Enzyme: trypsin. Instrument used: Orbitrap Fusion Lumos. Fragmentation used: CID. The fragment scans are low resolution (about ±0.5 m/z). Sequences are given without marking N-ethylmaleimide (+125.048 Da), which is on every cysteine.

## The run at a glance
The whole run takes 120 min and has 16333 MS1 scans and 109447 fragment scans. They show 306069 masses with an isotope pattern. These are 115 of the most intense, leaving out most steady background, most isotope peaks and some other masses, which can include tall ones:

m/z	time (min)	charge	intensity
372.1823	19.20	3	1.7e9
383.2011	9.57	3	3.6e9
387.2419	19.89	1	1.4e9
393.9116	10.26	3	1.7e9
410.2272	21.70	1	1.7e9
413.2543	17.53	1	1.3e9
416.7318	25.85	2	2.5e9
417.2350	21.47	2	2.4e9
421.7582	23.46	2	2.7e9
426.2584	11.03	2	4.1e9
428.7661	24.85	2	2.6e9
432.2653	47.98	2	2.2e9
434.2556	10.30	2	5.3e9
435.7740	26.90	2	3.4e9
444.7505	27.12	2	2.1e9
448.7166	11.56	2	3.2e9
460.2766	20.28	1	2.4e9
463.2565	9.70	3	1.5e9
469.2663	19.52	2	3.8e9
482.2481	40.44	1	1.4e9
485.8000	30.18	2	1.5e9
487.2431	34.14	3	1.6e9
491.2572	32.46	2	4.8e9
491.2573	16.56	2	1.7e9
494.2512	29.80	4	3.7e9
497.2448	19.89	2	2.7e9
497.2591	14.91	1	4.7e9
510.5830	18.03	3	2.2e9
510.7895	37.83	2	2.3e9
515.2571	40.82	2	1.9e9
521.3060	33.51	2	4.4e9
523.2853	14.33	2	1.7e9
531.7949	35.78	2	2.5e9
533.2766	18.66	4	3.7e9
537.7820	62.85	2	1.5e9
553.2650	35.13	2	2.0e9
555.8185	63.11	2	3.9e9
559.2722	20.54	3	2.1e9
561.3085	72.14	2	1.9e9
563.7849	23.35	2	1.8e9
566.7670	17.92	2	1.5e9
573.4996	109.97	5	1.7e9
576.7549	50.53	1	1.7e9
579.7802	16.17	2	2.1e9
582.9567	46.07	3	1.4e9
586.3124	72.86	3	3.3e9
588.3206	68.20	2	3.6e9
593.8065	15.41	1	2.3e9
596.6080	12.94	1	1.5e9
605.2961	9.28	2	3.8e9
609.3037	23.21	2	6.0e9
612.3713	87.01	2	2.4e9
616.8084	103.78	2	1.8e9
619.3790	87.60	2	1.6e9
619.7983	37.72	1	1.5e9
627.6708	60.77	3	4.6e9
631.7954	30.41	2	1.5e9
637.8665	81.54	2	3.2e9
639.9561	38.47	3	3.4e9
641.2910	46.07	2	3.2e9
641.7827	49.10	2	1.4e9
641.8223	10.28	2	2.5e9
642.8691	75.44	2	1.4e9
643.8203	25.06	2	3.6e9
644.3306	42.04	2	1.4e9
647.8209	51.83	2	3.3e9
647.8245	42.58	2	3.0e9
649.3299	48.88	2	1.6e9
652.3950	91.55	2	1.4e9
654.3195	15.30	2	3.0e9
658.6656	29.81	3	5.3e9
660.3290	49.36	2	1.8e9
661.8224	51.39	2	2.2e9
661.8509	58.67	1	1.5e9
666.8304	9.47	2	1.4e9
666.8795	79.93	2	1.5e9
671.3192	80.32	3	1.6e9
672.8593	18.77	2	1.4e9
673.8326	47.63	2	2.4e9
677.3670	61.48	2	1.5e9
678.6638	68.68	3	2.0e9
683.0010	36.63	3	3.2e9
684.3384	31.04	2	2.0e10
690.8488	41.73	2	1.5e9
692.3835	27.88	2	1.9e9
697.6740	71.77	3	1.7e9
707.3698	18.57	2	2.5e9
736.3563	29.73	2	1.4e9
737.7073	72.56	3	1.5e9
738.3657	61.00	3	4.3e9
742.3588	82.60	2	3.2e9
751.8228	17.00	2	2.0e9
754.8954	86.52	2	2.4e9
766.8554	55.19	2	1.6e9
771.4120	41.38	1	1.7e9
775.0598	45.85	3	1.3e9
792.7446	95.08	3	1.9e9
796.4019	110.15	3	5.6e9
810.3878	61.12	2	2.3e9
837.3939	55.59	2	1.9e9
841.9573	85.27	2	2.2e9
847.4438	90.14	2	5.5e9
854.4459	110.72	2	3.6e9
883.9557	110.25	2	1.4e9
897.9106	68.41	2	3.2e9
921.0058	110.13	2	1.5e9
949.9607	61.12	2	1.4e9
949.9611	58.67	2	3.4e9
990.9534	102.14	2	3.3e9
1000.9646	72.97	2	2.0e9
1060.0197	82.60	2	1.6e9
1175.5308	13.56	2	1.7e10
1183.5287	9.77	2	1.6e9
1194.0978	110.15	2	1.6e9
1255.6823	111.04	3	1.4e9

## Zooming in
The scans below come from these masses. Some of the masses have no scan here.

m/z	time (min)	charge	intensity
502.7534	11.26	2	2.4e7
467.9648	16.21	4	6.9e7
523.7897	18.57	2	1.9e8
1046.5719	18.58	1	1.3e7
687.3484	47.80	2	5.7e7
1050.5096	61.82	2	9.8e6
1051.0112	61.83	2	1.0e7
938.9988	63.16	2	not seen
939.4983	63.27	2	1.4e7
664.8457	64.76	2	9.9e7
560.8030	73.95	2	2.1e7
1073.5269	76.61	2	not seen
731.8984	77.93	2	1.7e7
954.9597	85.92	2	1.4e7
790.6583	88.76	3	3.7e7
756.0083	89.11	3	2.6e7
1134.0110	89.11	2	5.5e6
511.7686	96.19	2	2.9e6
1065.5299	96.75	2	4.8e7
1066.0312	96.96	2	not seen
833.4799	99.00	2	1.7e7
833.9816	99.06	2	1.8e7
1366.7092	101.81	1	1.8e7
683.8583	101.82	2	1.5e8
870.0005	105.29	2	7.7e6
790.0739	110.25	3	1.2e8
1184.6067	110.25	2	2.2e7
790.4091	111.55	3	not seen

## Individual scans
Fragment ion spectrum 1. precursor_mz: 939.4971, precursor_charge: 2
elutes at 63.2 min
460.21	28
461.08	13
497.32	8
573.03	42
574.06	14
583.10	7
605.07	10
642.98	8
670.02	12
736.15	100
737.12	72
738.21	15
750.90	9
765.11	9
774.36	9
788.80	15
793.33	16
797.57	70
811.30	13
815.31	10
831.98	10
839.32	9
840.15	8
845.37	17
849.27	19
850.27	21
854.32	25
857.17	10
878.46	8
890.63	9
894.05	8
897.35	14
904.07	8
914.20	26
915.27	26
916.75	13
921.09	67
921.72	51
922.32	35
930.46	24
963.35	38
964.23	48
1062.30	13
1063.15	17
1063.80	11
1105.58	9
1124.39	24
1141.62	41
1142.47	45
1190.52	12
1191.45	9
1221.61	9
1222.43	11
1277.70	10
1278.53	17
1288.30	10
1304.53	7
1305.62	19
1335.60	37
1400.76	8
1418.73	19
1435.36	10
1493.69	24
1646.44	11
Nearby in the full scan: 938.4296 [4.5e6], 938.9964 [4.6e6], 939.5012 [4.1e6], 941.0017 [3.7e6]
Sequence: VAITGTGSQVN(+0.98)IYLNNGR
ID confidence: possible, 45%
Not ruled out: VAITGTGSQ(+0.98)VNIYLNNGR (unlikely, 20%); VAITGTGSQVNIYLNNGR picked at isotope +1 (unlikely, 15%); VAITGTGSQVNIYLNN(+0.98)GR (unlikely, 5%)
Identified fragments (top candidate): 736.15 -> y6, 797.57 -> y15²⁺, 964.23 -> y8, 1142.47 -> b12, 573.03 -> y5, 1335.60 -> y12, 460.21 -> y4, 914.20 -> b10, 854.32 -> y16²⁺, 1124.39 -> b12-H2O, 930.46 -> precursor-H2O²⁺, 1493.69 -> y14, 1418.73 -> b14, 849.27 -> y7, 1305.62 -> b13, 1278.53 -> y11, 574.06 -> y5+i, 897.35 -> b10-NH3, 815.31 -> b9, 1400.76 -> b14-H2O, 583.10 -> b7-NH3

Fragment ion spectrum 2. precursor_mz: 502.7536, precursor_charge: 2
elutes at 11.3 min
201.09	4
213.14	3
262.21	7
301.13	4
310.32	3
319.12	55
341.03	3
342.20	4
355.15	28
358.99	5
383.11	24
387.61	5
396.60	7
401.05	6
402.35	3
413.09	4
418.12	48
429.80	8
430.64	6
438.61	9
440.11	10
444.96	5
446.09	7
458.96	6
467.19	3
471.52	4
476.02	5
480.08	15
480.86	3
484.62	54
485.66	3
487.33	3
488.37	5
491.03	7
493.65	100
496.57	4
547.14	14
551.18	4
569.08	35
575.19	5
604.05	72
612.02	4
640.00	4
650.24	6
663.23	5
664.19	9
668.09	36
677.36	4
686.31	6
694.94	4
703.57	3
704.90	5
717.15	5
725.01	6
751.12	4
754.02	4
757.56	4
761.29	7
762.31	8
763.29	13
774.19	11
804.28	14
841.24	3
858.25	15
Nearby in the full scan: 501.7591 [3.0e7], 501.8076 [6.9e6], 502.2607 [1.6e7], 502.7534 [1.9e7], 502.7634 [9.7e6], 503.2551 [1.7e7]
Sequence: ETGLGEVGSR
ID confidence: confident, 99%
Identified fragments: 493.65 -> precursor-H2O²⁺, 604.05 -> y6, 319.12 -> y3, 418.12 -> y4, 668.09 -> b7-H2O, 569.08 -> b6-H2O, 383.11 -> b4-H2O, 858.25 -> y9-NH3, 547.14 -> y5, 774.19 -> y8, 440.11 -> b5-H2O, 438.61 -> y9²⁺, 262.21 -> y2, 686.31 -> b7, 301.13 -> y3-H2O

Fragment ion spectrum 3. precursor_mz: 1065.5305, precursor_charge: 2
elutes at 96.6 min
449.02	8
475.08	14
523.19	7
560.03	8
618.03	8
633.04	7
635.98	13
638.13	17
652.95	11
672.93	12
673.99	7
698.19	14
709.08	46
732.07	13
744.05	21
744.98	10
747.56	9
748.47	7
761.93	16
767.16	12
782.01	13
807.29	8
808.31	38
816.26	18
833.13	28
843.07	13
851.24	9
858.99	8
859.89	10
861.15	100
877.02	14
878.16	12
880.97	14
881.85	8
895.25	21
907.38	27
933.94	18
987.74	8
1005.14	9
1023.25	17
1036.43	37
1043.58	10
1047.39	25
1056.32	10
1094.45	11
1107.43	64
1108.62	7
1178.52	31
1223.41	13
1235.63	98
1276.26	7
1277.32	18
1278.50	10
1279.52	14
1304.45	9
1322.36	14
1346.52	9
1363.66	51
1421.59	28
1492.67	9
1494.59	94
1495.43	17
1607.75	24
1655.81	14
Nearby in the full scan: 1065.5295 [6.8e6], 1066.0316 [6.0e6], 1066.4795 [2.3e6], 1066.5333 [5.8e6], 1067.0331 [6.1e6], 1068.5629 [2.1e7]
Sequence: YGSSQIMQGAAEVVAYGTAVK
ID confidence: confident, 99%
Identified fragments: 1235.63 -> y13, 1494.59 -> y15, 1107.43 -> y11, 1363.66 -> y14, 709.08 -> y7, 808.31 -> y8, 1036.43 -> y10, 1178.52 -> y12, 1421.59 -> b14, 907.38 -> y9, 1607.75 -> y16, 895.25 -> b8, 1495.43 -> y15+i, 1023.25 -> b10, 638.13 -> y6, 475.08 -> y5, 1322.36 -> b13, 1223.41 -> b12, 767.16 -> b7, 1094.45 -> b11, 1056.32 -> precursor-H2O²⁺, 1492.67 -> b15, 1304.45 -> b13-H2O, 1346.52 -> y14-NH3, 1108.62 -> y11+i, 523.19 -> b5

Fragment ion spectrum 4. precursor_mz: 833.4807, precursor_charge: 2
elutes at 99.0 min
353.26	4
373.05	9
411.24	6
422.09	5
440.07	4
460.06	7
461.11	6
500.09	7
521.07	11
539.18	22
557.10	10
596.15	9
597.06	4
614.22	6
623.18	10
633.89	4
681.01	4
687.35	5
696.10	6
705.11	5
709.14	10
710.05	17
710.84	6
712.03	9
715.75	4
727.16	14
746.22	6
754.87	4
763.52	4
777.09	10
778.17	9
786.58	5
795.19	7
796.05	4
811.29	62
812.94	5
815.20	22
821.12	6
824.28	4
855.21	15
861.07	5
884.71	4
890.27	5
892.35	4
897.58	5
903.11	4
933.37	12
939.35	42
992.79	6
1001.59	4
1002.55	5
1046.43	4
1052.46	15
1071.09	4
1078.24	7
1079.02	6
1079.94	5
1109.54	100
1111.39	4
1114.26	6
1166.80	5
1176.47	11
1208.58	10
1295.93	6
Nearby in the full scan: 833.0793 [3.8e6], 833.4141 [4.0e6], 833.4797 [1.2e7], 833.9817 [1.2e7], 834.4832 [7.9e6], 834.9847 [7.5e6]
Sequence: ELQSVGIQPDVLVLR
ID confidence: confident, 99%
Identified fragments: 1109.54 -> y10, 811.29 -> y7, 939.35 -> y8, 539.18 -> b5-H2O, 855.21 -> b8, 1052.46 -> y9, 727.16 -> b7, 557.10 -> b5, 709.14 -> b7-H2O, 1208.58 -> y11, 596.15 -> b6-H2O, 500.09 -> y4, 614.22 -> b6, 824.28 -> precursor-H2O²⁺, 440.07 -> b4-H2O

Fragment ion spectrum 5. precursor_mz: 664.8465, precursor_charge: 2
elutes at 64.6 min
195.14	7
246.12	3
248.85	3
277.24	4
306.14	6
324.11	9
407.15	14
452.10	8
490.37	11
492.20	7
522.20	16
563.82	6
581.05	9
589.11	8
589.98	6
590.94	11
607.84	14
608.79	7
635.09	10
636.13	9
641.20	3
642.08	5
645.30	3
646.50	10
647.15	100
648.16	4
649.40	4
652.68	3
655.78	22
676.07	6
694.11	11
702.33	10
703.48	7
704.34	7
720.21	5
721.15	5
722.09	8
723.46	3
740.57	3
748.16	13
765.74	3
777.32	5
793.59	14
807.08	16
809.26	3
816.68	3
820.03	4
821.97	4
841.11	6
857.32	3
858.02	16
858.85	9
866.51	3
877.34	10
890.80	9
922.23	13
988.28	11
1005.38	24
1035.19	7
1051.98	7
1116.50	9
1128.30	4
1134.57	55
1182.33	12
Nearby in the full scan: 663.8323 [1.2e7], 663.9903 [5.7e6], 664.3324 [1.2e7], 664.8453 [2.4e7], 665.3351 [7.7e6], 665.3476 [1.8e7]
Sequence: GHEQEIIDLFK
ID confidence: confident, 99%
Identified fragments: 1134.57 -> y9, 1005.38 -> y8, 655.78 -> precursor-H2O²⁺, 807.08 -> b7, 522.20 -> y4, 407.15 -> y3, 748.16 -> y6, 922.23 -> b8, 1182.33 -> b10, 694.11 -> b6, 988.28 -> y8-NH3, 635.09 -> y5, 877.34 -> y7, 1116.50 -> y9-H2O, 324.11 -> b3, 581.05 -> b5, 452.10 -> b4, 1035.19 -> b9, 676.07 -> b6-H2O

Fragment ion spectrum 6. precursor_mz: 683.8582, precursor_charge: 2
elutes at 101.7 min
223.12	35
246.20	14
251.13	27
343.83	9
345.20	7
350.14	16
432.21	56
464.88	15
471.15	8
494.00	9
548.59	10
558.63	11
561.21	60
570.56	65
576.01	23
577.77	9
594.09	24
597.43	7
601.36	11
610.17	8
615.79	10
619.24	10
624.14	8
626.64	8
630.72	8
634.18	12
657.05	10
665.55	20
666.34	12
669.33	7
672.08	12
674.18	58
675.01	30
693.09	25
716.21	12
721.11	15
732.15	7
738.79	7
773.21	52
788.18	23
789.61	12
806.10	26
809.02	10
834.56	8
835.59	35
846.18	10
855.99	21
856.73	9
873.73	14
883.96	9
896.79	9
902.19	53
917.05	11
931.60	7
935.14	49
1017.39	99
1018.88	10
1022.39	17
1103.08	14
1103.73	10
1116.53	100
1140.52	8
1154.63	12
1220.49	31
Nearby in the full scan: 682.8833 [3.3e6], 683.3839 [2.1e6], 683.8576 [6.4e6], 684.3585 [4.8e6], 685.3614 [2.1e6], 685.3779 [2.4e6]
Sequence: SYVDEVIESVVK
ID confidence: confident, 99%
Identified fragments: 1116.53 -> y10, 1017.39 -> y9, 561.21 -> y5, 674.18 -> y6, 432.21 -> y4, 902.19 -> y8, 773.21 -> y7, 935.14 -> b8, 223.12 -> a2, 1220.49 -> b11, 251.13 -> b2, 806.10 -> b7, 693.09 -> b6, 594.09 -> b5, 788.18 -> b7-H2O, 576.01 -> b5-H2O, 1022.39 -> b9, 350.14 -> b3, 464.88 -> b4, 246.20 -> y2, 558.63 -> y10²⁺, 345.20 -> y3

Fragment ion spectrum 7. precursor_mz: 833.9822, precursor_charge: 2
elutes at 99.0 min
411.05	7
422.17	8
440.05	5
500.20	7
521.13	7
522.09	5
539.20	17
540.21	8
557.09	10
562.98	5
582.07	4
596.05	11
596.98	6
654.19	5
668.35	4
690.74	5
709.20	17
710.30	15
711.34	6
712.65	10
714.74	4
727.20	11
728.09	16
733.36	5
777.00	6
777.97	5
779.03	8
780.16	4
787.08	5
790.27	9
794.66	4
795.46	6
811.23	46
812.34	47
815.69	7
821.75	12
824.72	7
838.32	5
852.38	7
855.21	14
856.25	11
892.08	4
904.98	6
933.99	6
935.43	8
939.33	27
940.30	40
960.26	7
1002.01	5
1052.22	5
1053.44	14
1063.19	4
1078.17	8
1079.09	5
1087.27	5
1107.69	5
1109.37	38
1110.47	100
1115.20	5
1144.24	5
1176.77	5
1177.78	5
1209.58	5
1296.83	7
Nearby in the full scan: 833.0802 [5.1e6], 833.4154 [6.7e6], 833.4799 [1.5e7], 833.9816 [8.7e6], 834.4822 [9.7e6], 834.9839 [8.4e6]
Sequence: ELQSVGIQPDVLVLR picked at isotope +1
ID confidence: confident, 98%
Identified fragments: 811.23 -> y7, 1109.37 -> y10, 939.33 -> y8, 539.20 -> b5-H2O, 709.20 -> b7-H2O, 855.21 -> b8, 727.20 -> b7, 596.05 -> b6-H2O, 712.65 -> y13²⁺, 557.09 -> b5, 540.21 -> b5-H2O+i, 500.20 -> y4, 440.05 -> b4-H2O, 838.32 -> b8-NH3

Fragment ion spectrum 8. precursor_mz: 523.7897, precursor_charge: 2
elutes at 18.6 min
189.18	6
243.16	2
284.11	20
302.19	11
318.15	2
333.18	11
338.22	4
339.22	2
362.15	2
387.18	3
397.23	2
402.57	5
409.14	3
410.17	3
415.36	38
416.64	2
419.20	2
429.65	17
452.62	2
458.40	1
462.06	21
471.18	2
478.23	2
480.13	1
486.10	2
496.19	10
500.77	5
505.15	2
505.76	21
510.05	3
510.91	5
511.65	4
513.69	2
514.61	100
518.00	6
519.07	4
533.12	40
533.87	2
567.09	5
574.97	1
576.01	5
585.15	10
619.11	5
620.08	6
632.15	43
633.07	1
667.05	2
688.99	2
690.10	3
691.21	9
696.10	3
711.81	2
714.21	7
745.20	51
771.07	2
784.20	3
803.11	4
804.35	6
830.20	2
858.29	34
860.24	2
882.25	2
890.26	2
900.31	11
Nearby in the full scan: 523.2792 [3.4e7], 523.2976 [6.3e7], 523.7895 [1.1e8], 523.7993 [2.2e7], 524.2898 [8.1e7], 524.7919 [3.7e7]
Sequence: STILVAEGEK
ID confidence: confident, 99%
Identified fragments: 514.61 -> precursor-H2O²⁺, 745.20 -> y7, 632.15 -> y6, 533.12 -> y5, 415.36 -> b4, 858.29 -> y8, 462.06 -> y4, 284.11 -> b3-H2O, 429.65 -> y8²⁺, 302.19 -> b3, 900.31 -> b9, 333.18 -> y3, 585.15 -> b6, 496.19 -> b5-H2O, 714.21 -> b7, 567.09 -> b6-H2O, 387.18 -> a4, 696.10 -> b7-H2O, 882.25 -> b9-H2O, 397.23 -> b4-H2O, 633.07 -> y6+i

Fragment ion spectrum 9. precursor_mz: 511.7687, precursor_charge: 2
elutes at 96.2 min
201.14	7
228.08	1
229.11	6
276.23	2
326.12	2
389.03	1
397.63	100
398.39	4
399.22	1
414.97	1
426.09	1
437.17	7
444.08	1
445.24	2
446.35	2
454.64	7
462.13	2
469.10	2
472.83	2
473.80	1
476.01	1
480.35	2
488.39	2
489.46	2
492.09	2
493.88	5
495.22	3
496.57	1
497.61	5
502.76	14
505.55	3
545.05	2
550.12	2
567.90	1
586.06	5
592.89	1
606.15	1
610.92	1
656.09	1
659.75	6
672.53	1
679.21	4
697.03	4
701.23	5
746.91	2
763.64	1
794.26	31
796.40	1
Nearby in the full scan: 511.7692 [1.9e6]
Sequence: DLPFIFDR
ID confidence: confident, 99%
Identified fragments: 397.63 -> y6²⁺, 794.26 -> y6, 502.76 -> precursor-H2O²⁺, 437.17 -> y3, 201.14 -> a2, 229.11 -> b2, 586.06 -> b5, 679.21 -> y5-H2O, 697.03 -> y5, 550.12 -> y4

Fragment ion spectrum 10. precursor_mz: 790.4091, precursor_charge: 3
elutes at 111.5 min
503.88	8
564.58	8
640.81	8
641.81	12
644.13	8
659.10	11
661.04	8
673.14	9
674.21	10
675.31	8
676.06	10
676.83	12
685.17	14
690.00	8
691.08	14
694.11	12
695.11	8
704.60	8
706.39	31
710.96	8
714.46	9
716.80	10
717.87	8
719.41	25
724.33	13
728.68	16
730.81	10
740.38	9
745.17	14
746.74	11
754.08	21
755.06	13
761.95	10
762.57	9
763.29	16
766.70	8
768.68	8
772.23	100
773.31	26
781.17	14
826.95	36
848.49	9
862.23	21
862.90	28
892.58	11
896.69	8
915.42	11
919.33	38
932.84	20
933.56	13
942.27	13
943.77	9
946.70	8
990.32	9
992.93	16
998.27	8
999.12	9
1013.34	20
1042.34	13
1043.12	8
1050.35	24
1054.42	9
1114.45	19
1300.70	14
Sequence: LGVDFLAAGIGNIHGPYPENWK picked at isotope +1
ID confidence: confident, 99%
Identified fragments: 919.33 -> y17²⁺, 826.95 -> y15²⁺, 706.39 -> y12²⁺, 862.90 -> y16²⁺, 1050.35 -> y19²⁺, 933.56 -> y7, 915.42 -> y7-H2O, 990.32 -> y8, 673.14 -> y5, 848.49 -> b17²⁺, 690.00 -> b14²⁺

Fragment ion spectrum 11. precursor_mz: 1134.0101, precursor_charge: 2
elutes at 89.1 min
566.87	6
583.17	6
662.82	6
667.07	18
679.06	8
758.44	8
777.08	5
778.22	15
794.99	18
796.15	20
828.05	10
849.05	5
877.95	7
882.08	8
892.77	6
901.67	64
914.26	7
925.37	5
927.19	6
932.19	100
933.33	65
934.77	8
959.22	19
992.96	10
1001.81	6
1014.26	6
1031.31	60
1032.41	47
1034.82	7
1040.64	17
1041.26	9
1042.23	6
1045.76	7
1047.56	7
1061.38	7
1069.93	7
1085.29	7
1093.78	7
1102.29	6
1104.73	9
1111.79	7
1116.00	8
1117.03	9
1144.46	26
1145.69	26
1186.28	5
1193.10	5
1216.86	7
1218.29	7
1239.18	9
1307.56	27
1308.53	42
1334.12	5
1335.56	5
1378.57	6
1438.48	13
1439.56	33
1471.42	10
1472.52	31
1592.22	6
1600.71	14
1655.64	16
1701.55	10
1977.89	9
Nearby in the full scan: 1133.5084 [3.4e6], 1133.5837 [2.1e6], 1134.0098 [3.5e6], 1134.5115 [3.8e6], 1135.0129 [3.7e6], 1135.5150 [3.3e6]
Sequence: GEYDFSEMYIVHQTYLDR picked at isotope +1
ID confidence: probable, 95%
Identified fragments: 932.19 -> y7, 933.33 -> y7+i, 901.67 -> y14²⁺, 1031.31 -> y8, 1032.41 -> y8+i, 1307.56 -> y10, 1144.46 -> y9, 959.22 -> b8, 667.07 -> y5, 794.99 -> y6, 1040.64 -> y16²⁺, 778.22 -> y6-NH3, 1438.48 -> y11, 1471.42 -> b12, 828.05 -> b7, 1104.73 -> y17²⁺, 914.26 -> y7-H2O, 1218.29 -> b10-NH3, 1014.26 -> y8-NH3, 777.08 -> y6-H2O

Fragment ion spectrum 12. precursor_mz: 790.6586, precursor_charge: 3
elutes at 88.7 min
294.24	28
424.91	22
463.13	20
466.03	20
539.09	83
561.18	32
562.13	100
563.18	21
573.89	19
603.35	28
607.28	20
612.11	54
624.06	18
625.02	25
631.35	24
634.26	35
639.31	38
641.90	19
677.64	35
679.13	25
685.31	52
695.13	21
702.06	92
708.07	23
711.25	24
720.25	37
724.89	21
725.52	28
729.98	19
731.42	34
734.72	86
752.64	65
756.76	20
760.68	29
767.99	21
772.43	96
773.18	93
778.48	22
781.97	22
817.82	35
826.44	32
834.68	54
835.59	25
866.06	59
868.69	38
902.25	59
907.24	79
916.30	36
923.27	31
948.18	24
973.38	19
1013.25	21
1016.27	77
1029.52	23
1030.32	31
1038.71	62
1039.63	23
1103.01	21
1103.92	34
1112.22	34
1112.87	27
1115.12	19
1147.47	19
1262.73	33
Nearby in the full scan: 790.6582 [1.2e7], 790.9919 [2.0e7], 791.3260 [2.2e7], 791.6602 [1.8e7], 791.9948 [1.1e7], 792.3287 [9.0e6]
Sequence: AHDYFTMGGQDMNEAYNMFK
ID confidence: confident, 99%
Identified fragments: 773.18 -> y6, 702.06 -> y5, 734.72 -> b13²⁺, 539.09 -> y4, 1016.27 -> y8, 752.64 -> y13²⁺, 1038.71 -> b18²⁺, 902.25 -> y7, 866.06 -> b7, 834.68 -> b15²⁺, 612.11 -> b11²⁺, 868.69 -> y15²⁺, 916.30 -> b16²⁺, 677.64 -> b12²⁺, 1112.22 -> b19²⁺, 923.27 -> b8, 973.38 -> b17²⁺, 1147.47 -> y9

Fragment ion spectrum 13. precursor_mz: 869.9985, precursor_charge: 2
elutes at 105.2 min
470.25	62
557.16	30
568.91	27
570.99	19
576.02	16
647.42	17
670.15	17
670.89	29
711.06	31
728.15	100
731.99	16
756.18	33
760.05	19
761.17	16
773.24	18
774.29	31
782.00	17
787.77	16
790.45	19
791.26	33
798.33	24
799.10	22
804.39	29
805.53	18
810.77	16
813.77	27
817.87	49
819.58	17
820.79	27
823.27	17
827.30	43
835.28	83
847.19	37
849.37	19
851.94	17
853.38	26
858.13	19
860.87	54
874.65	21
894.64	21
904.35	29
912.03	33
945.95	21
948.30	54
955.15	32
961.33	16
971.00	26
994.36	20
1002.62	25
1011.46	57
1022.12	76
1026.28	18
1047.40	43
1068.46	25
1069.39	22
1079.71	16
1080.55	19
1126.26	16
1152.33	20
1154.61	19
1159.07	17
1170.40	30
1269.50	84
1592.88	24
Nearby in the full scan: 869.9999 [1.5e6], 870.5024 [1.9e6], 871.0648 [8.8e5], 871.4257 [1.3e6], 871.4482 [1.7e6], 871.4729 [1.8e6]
Sequence: IVENITELVGNSPIIK
ID confidence: probable, 90%
Identified fragments: 728.15 -> y7, 1269.50 -> b12, 470.25 -> y4, 1011.46 -> b9, 860.87 -> precursor-H2O²⁺, 827.30 -> y8, 1170.40 -> y11, 557.16 -> y5, 568.91 -> b5, 1068.46 -> b10, 1592.88 -> b15, 994.36 -> b9-NH3, 670.15 -> b6

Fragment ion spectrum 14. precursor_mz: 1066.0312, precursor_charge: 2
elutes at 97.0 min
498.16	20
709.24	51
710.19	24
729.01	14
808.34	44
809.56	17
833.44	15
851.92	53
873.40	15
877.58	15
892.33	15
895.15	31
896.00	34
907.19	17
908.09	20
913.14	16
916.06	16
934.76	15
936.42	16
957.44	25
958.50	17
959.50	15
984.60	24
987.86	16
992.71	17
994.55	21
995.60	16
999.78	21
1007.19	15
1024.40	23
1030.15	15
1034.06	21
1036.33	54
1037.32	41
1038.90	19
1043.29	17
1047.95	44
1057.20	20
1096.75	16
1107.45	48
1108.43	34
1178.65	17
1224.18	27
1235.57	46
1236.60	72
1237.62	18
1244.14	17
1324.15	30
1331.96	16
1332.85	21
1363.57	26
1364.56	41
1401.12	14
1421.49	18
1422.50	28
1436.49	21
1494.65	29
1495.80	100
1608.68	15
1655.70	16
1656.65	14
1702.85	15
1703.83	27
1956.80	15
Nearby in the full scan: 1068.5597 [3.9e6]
Sequence: YGSSQIMQ(+0.98)GAAEVVAYGTAVK
ID confidence: possible, 50%
Not ruled out: YGSSQIMQGAAEVVAYGTAVK picked at isotope +1 (possible, 40%)
Identified fragments (top candidate): 1495.80 -> y15, 1036.33 -> y10, 709.24 -> y7, 1107.45 -> y11, 1235.57 -> y13, 808.34 -> y8, 1364.56 -> y14, 1037.32 -> y10+i, 1108.43 -> y11+i, 1422.50 -> b14, 984.60 -> y20²⁺, 710.19 -> y7+i, 1024.40 -> b10, 1057.20 -> precursor-H2O²⁺, 1178.65 -> y12, 1007.19 -> b10-NH3, 1956.80 -> a20, 1608.68 -> y16, 1656.65 -> b16

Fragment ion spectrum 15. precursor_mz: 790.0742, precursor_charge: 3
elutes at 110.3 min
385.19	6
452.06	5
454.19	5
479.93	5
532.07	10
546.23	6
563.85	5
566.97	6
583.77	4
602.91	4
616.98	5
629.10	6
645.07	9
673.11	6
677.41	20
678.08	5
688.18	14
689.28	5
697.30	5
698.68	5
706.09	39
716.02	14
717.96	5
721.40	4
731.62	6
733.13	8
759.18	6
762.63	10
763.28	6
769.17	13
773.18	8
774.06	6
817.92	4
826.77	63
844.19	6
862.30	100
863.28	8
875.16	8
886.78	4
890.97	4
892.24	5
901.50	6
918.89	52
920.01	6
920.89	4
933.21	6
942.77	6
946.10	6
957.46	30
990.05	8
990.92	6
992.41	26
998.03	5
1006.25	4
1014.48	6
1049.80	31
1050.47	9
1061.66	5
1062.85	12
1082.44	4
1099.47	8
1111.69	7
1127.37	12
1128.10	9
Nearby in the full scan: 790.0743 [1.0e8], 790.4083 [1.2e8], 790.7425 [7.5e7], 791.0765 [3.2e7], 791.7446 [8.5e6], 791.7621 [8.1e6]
Sequence: LGVDFLAAGIGNIHGPYPENWK
ID confidence: confident, 99%
Identified fragments: 862.30 -> y16²⁺, 826.77 -> y15²⁺, 918.89 -> y17²⁺, 706.09 -> y12²⁺, 1049.80 -> y19²⁺, 957.46 -> b10, 992.41 -> y18²⁺, 677.41 -> y11²⁺, 716.02 -> b7, 688.18 -> a7, 769.17 -> b8-H2O, 1127.37 -> y9, 532.07 -> b5, 762.63 -> y13²⁺, 1128.10 -> y21²⁺, 645.07 -> b6, 1099.47 -> y20²⁺, 673.11 -> y5, 933.21 -> y7, 1014.48 -> b11, 844.19 -> b9

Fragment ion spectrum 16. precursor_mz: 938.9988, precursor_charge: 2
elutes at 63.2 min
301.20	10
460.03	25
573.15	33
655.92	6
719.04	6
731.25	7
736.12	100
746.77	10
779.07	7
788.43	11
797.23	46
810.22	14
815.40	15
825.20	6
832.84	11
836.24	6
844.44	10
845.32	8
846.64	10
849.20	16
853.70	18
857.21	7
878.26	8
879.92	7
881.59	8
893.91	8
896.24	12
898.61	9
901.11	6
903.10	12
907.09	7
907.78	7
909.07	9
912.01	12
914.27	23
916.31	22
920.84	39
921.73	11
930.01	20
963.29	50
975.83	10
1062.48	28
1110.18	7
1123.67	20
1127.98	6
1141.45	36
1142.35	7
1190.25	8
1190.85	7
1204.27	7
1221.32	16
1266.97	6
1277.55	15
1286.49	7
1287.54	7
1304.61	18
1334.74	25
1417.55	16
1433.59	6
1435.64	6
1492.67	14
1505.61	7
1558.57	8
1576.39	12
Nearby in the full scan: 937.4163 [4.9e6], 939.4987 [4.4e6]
Sequence: VAITGTGSQVNIYLNNGR
ID confidence: confident, 99%
Identified fragments: 736.12 -> y6, 963.29 -> y8, 797.23 -> y15²⁺ or b9-H2O, 1141.45 -> b12, 573.15 -> y5, 1062.48 -> y9, 460.03 -> y4, 1334.74 -> y12, 914.27 -> b10, 930.01 -> precursor-H2O²⁺, 1304.61 -> b13, 853.70 -> y16²⁺, 849.20 -> y7, 1417.55 -> b14, 815.40 -> b9, 1277.55 -> y11, 1492.67 -> y14, 896.24 -> b10-H2O, 788.43 -> y15-H2O²⁺, 746.77 -> y14²⁺, 1190.25 -> y10, 1142.35 -> b12+i, 1286.49 -> b13-H2O, 1435.64 -> y13

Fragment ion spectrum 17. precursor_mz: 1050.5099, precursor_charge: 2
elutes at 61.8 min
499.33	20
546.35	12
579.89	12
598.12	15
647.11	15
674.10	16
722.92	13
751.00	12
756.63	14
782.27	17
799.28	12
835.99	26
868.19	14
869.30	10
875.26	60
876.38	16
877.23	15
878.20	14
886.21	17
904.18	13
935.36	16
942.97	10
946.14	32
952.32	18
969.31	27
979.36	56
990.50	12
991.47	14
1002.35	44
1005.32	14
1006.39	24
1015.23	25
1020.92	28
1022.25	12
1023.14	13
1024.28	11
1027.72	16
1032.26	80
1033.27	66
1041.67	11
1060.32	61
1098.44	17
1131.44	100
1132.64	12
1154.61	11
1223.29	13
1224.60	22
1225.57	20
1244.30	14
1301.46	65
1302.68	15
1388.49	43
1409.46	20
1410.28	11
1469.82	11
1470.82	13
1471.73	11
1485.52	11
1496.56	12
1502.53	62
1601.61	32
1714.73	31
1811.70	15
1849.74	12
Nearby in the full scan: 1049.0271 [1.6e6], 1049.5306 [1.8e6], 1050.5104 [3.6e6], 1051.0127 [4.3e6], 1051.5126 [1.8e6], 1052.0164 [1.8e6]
Sequence: SQAVIVNSGIANACTGAEGGR
ID confidence: confident, 99%
Identified fragments: 1131.44 -> y11, 1301.46 -> y13, 1502.53 -> y15, 1060.32 -> y10, 875.26 -> y8, 1388.49 -> y14, 1601.61 -> y16, 946.14 -> y9, 1714.73 -> y17, 969.31 -> b10, 1225.57 -> b13, 952.32 -> b10-NH3, 782.27 -> b8-NH3, 876.38 -> y8+i, 647.11 -> y7, 1811.70 -> b18, 598.12 -> b6, 799.28 -> b8, 1485.52 -> y15-NH3, 1154.61 -> b12, 1041.67 -> precursor-H2O²⁺, 942.97 -> y19²⁺

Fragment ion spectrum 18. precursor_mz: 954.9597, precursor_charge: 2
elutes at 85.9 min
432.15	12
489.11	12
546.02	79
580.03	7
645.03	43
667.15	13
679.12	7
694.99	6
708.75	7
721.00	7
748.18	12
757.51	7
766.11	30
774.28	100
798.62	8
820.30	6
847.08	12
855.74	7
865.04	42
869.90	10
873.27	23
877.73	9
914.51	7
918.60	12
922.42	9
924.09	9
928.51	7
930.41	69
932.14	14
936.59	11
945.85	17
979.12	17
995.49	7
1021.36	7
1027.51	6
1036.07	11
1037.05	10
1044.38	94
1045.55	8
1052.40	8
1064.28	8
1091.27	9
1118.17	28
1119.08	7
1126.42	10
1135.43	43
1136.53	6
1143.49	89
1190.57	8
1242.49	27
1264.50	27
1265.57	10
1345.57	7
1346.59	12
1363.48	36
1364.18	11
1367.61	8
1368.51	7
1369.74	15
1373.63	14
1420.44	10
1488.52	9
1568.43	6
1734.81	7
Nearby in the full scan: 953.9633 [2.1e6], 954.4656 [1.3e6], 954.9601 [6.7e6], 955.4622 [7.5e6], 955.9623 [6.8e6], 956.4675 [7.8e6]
Sequence: ADAYDMVVNGVEVGGGSIR
ID confidence: confident, 99%
Identified fragments: 774.28 -> y8, 1044.38 -> y11, 1143.49 -> y12, 546.02 -> y6, 930.41 -> y10, 1135.43 -> b11, 645.03 -> y7, 865.04 -> b8, 1363.48 -> b13, 766.11 -> b7, 1264.50 -> b12, 1242.49 -> y13, 873.27 -> y9, 945.85 -> precursor-H2O²⁺, 979.12 -> b9, 1373.63 -> y14, 667.15 -> b6, 432.15 -> y4, 847.08 -> b8-H2O, 1346.59 -> b13-NH3, 489.11 -> y5, 748.18 -> b7-H2O, 1036.07 -> b10, 1126.42 -> y12-NH3, 1420.44 -> b14, 1265.57 -> b12+i, 1488.52 -> y15, 1045.55 -> y11+i, 1345.57 -> b13-H2O, 1734.81 -> b18, 1027.51 -> y11-NH3, 1136.53 -> b11+i

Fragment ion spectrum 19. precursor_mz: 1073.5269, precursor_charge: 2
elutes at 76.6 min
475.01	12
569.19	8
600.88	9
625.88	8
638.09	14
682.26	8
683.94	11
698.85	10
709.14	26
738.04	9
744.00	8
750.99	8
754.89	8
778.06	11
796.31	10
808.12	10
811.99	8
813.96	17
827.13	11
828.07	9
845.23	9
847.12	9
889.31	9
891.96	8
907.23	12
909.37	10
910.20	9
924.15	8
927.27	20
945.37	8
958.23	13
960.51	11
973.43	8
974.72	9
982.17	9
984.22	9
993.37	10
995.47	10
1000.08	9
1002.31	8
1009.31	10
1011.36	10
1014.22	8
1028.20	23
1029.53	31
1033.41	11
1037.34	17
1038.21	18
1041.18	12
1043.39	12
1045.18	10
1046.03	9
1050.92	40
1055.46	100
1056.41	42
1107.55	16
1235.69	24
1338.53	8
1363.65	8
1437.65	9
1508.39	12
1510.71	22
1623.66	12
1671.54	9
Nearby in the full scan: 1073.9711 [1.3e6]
Relative to scan 3, this peptide measures about 15.99 Da heavier. Shared peaks include scan 3's y5, y6, y7, y8, y9, y11, y13 and y14. Moved by the same mass: that scan's b13 to 1338.53, b15 to 1508.39, y15 to 1510.71, y16 to 1623.66.
Sequence: YGSSQIM(+15.99)QGAAEVVAYGTAVK
ID confidence: confident, 99%
Identified fragments: 709.14 -> y7, 1235.69 -> y13, 1510.71 -> y15, 1107.55 -> y11, 638.09 -> y6, 475.01 -> y5, 1508.39 -> b15, 1623.66 -> y16, 907.23 -> y9, 808.12 -> y8, 889.31 -> y9-H2O, 1671.54 -> b16, 1338.53 -> b13, 1363.65 -> y14, 682.26 -> y14²⁺, 811.99 -> y16²⁺

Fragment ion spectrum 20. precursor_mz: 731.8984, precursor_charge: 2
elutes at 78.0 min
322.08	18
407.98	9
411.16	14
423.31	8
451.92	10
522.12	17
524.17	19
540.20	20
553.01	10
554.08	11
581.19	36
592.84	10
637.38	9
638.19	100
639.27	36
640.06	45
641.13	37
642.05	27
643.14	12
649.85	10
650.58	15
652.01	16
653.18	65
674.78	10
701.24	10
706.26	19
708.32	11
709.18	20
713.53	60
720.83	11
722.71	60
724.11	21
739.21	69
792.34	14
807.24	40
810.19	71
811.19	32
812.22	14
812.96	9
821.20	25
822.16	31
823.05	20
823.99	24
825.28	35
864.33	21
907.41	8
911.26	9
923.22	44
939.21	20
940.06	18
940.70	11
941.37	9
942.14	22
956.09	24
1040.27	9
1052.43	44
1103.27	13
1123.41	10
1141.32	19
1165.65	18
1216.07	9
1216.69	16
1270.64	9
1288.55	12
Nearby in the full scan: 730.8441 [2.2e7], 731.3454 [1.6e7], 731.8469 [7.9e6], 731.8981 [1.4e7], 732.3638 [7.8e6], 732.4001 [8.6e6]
Sequence: SPIIELATGGTTFR
ID confidence: confident, 99%
Identified fragments: 638.19 -> y6, 810.19 -> y8, 739.21 -> y7, 653.18 -> b6, 722.71 -> precursor-H2O²⁺, 640.06 -> y12²⁺, 923.22 -> y9, 1052.43 -> y10, 807.24 -> b8-H2O, 581.19 -> y5, 639.27 -> y6+i, 825.28 -> b8, 811.19 -> y8+i, 724.11 -> b7, 864.33 -> b9-H2O, 540.20 -> b5, 939.21 -> b10, 524.17 -> y4, 1141.32 -> b12, 706.26 -> b7-H2O, 1165.65 -> y11, 322.08 -> y2, 522.12 -> b5-H2O, 411.16 -> b4, 792.34 -> y8-H2O, 1288.55 -> b13, 1123.41 -> b12-H2O, 1040.27 -> b11, 1270.64 -> b13-H2O, 423.31 -> y3

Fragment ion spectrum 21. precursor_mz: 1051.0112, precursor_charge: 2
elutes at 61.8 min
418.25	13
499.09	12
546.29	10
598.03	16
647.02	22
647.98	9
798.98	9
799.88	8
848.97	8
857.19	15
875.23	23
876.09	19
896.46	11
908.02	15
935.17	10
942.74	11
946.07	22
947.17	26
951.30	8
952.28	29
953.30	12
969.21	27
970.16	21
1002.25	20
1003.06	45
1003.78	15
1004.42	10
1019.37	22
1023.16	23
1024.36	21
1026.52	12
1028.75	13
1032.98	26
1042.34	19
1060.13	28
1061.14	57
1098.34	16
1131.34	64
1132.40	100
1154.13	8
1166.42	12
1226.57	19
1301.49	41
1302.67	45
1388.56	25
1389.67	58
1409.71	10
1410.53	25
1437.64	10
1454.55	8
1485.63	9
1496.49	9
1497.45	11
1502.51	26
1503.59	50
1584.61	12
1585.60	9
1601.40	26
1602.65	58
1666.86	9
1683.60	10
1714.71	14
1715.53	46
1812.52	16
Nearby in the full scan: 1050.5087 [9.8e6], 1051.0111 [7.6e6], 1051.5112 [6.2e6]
Sequence: SQAVIVNSGIAN(+0.98)ACTGAEGGR
ID confidence: possible, 50%
Not ruled out: SQAVIVN(+0.98)SGIANACTGAEGGR (possible, 40%)
Identified fragments (top candidate): 1132.40 -> y11, 1602.65 -> y16, 1389.67 -> y14, 1061.14 -> y10, 1503.59 -> y15, 1715.53 -> y17, 1302.67 -> y13, 952.28 -> b10-NH3, 969.21 -> b10, 875.23 -> y8, 946.07 -> y9, 647.02 -> y7, 970.16 -> b10+i, 1226.57 -> b13, 598.03 -> b6, 1812.52 -> b18, 857.19 -> y8-H2O, 908.02 -> y18²⁺, 418.25 -> y4, 499.09 -> b5, 953.30 -> b10-NH3+i, 1584.61 -> y16-H2O or a16, 1683.60 -> b17, 1437.64 -> b14-NH3, 546.29 -> y6, 647.98 -> y7+i, 951.30 -> b10-H2O, 1454.55 -> b14

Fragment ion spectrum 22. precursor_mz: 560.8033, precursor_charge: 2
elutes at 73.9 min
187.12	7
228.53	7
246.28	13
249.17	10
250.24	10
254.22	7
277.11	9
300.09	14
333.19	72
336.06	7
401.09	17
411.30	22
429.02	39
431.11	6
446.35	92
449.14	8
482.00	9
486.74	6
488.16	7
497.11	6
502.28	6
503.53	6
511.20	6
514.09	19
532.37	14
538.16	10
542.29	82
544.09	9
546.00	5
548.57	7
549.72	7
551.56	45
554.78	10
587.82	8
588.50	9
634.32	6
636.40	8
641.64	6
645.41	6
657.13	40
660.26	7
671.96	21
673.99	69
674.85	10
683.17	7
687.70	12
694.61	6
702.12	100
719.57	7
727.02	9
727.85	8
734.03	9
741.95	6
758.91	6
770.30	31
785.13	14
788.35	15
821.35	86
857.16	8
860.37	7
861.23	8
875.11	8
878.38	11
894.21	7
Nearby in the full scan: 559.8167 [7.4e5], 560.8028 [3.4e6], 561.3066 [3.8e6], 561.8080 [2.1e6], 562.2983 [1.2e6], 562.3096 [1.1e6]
Sequence: EGIFLDISAR
ID confidence: confident, 99%
Identified fragments: 446.35 -> y4, 821.35 -> y7, 542.29 -> b5-H2O, 333.19 -> y3, 673.99 -> y6, 551.56 -> precursor-H2O²⁺, 429.02 -> b4-H2O, 770.30 -> b7-H2O, 411.30 -> y7²⁺, 788.35 -> b7, 300.09 -> b3, 246.28 -> y2, 674.85 -> y6+i, 187.12 -> b2

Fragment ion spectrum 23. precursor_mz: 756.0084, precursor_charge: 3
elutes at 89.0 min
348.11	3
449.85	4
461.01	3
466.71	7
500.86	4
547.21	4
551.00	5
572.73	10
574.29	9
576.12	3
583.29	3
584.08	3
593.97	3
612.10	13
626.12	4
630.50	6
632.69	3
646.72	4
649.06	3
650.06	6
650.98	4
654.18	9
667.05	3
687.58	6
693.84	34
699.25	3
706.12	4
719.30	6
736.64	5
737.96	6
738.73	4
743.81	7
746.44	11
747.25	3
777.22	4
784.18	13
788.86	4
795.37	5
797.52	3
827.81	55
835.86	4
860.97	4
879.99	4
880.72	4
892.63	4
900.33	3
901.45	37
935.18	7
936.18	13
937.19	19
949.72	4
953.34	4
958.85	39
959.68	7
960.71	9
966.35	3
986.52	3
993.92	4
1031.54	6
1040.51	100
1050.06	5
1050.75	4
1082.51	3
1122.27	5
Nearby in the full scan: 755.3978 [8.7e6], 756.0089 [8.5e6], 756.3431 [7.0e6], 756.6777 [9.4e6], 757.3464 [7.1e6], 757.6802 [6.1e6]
Sequence: GEYDFSEMYIVHQTYLDR
ID confidence: confident, 99%
Identified fragments: 1040.51 -> y16²⁺, 827.81 -> y13²⁺, 958.85 -> y15²⁺, 901.45 -> y14²⁺, 693.84 -> y16³⁺, 784.18 -> y12²⁺, 612.10 -> b5, 572.73 -> y9²⁺, 654.18 -> y10²⁺, 795.37 -> y6, 1122.27 -> b9, 699.25 -> b6

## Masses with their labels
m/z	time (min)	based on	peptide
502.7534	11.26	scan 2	ETGLGEVGSR
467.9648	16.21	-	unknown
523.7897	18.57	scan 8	STILVAEGEK
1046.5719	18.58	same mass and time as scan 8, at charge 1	STILVAEGEK
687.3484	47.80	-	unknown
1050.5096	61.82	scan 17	SQAVIVNSGIANACTGAEGGR
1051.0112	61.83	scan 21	SQAVIVNSGIAN(+0.98)ACTGAEGGR (uncertain)
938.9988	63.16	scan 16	VAITGTGSQVNIYLNNGR
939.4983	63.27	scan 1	VAITGTGSQVN(+0.98)IYLNNGR (uncertain)
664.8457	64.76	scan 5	GHEQEIIDLFK
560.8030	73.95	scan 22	EGIFLDISAR
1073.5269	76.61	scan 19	YGSSQIM(+15.99)QGAAEVVAYGTAVK
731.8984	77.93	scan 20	SPIIELATGGTTFR
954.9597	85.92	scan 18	ADAYDMVVNGVEVGGGSIR
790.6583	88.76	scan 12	AHDYFTMGGQDMNEAYNMFK
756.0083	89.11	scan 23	GEYDFSEMYIVHQTYLDR
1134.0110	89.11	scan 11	GEYDFSEMYIVHQTYLDR picked at isotope +1
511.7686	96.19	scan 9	DLPFIFDR
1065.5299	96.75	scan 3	YGSSQIMQGAAEVVAYGTAVK
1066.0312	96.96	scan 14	YGSSQIMQ(+0.98)GAAEVVAYGTAVK (uncertain)
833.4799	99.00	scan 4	ELQSVGIQPDVLVLR
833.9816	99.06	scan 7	ELQSVGIQPDVLVLR picked at isotope +1
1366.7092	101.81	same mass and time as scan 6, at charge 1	SYVDEVIESVVK
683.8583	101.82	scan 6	SYVDEVIESVVK
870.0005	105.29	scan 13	IVENITELVGNSPIIK
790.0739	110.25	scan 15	LGVDFLAAGIGNIHGPYPENWK
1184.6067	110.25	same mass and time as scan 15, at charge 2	LGVDFLAAGIGNIHGPYPENWK
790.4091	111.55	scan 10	LGVDFLAAGIGNIHGPYPENWK picked at isotope +1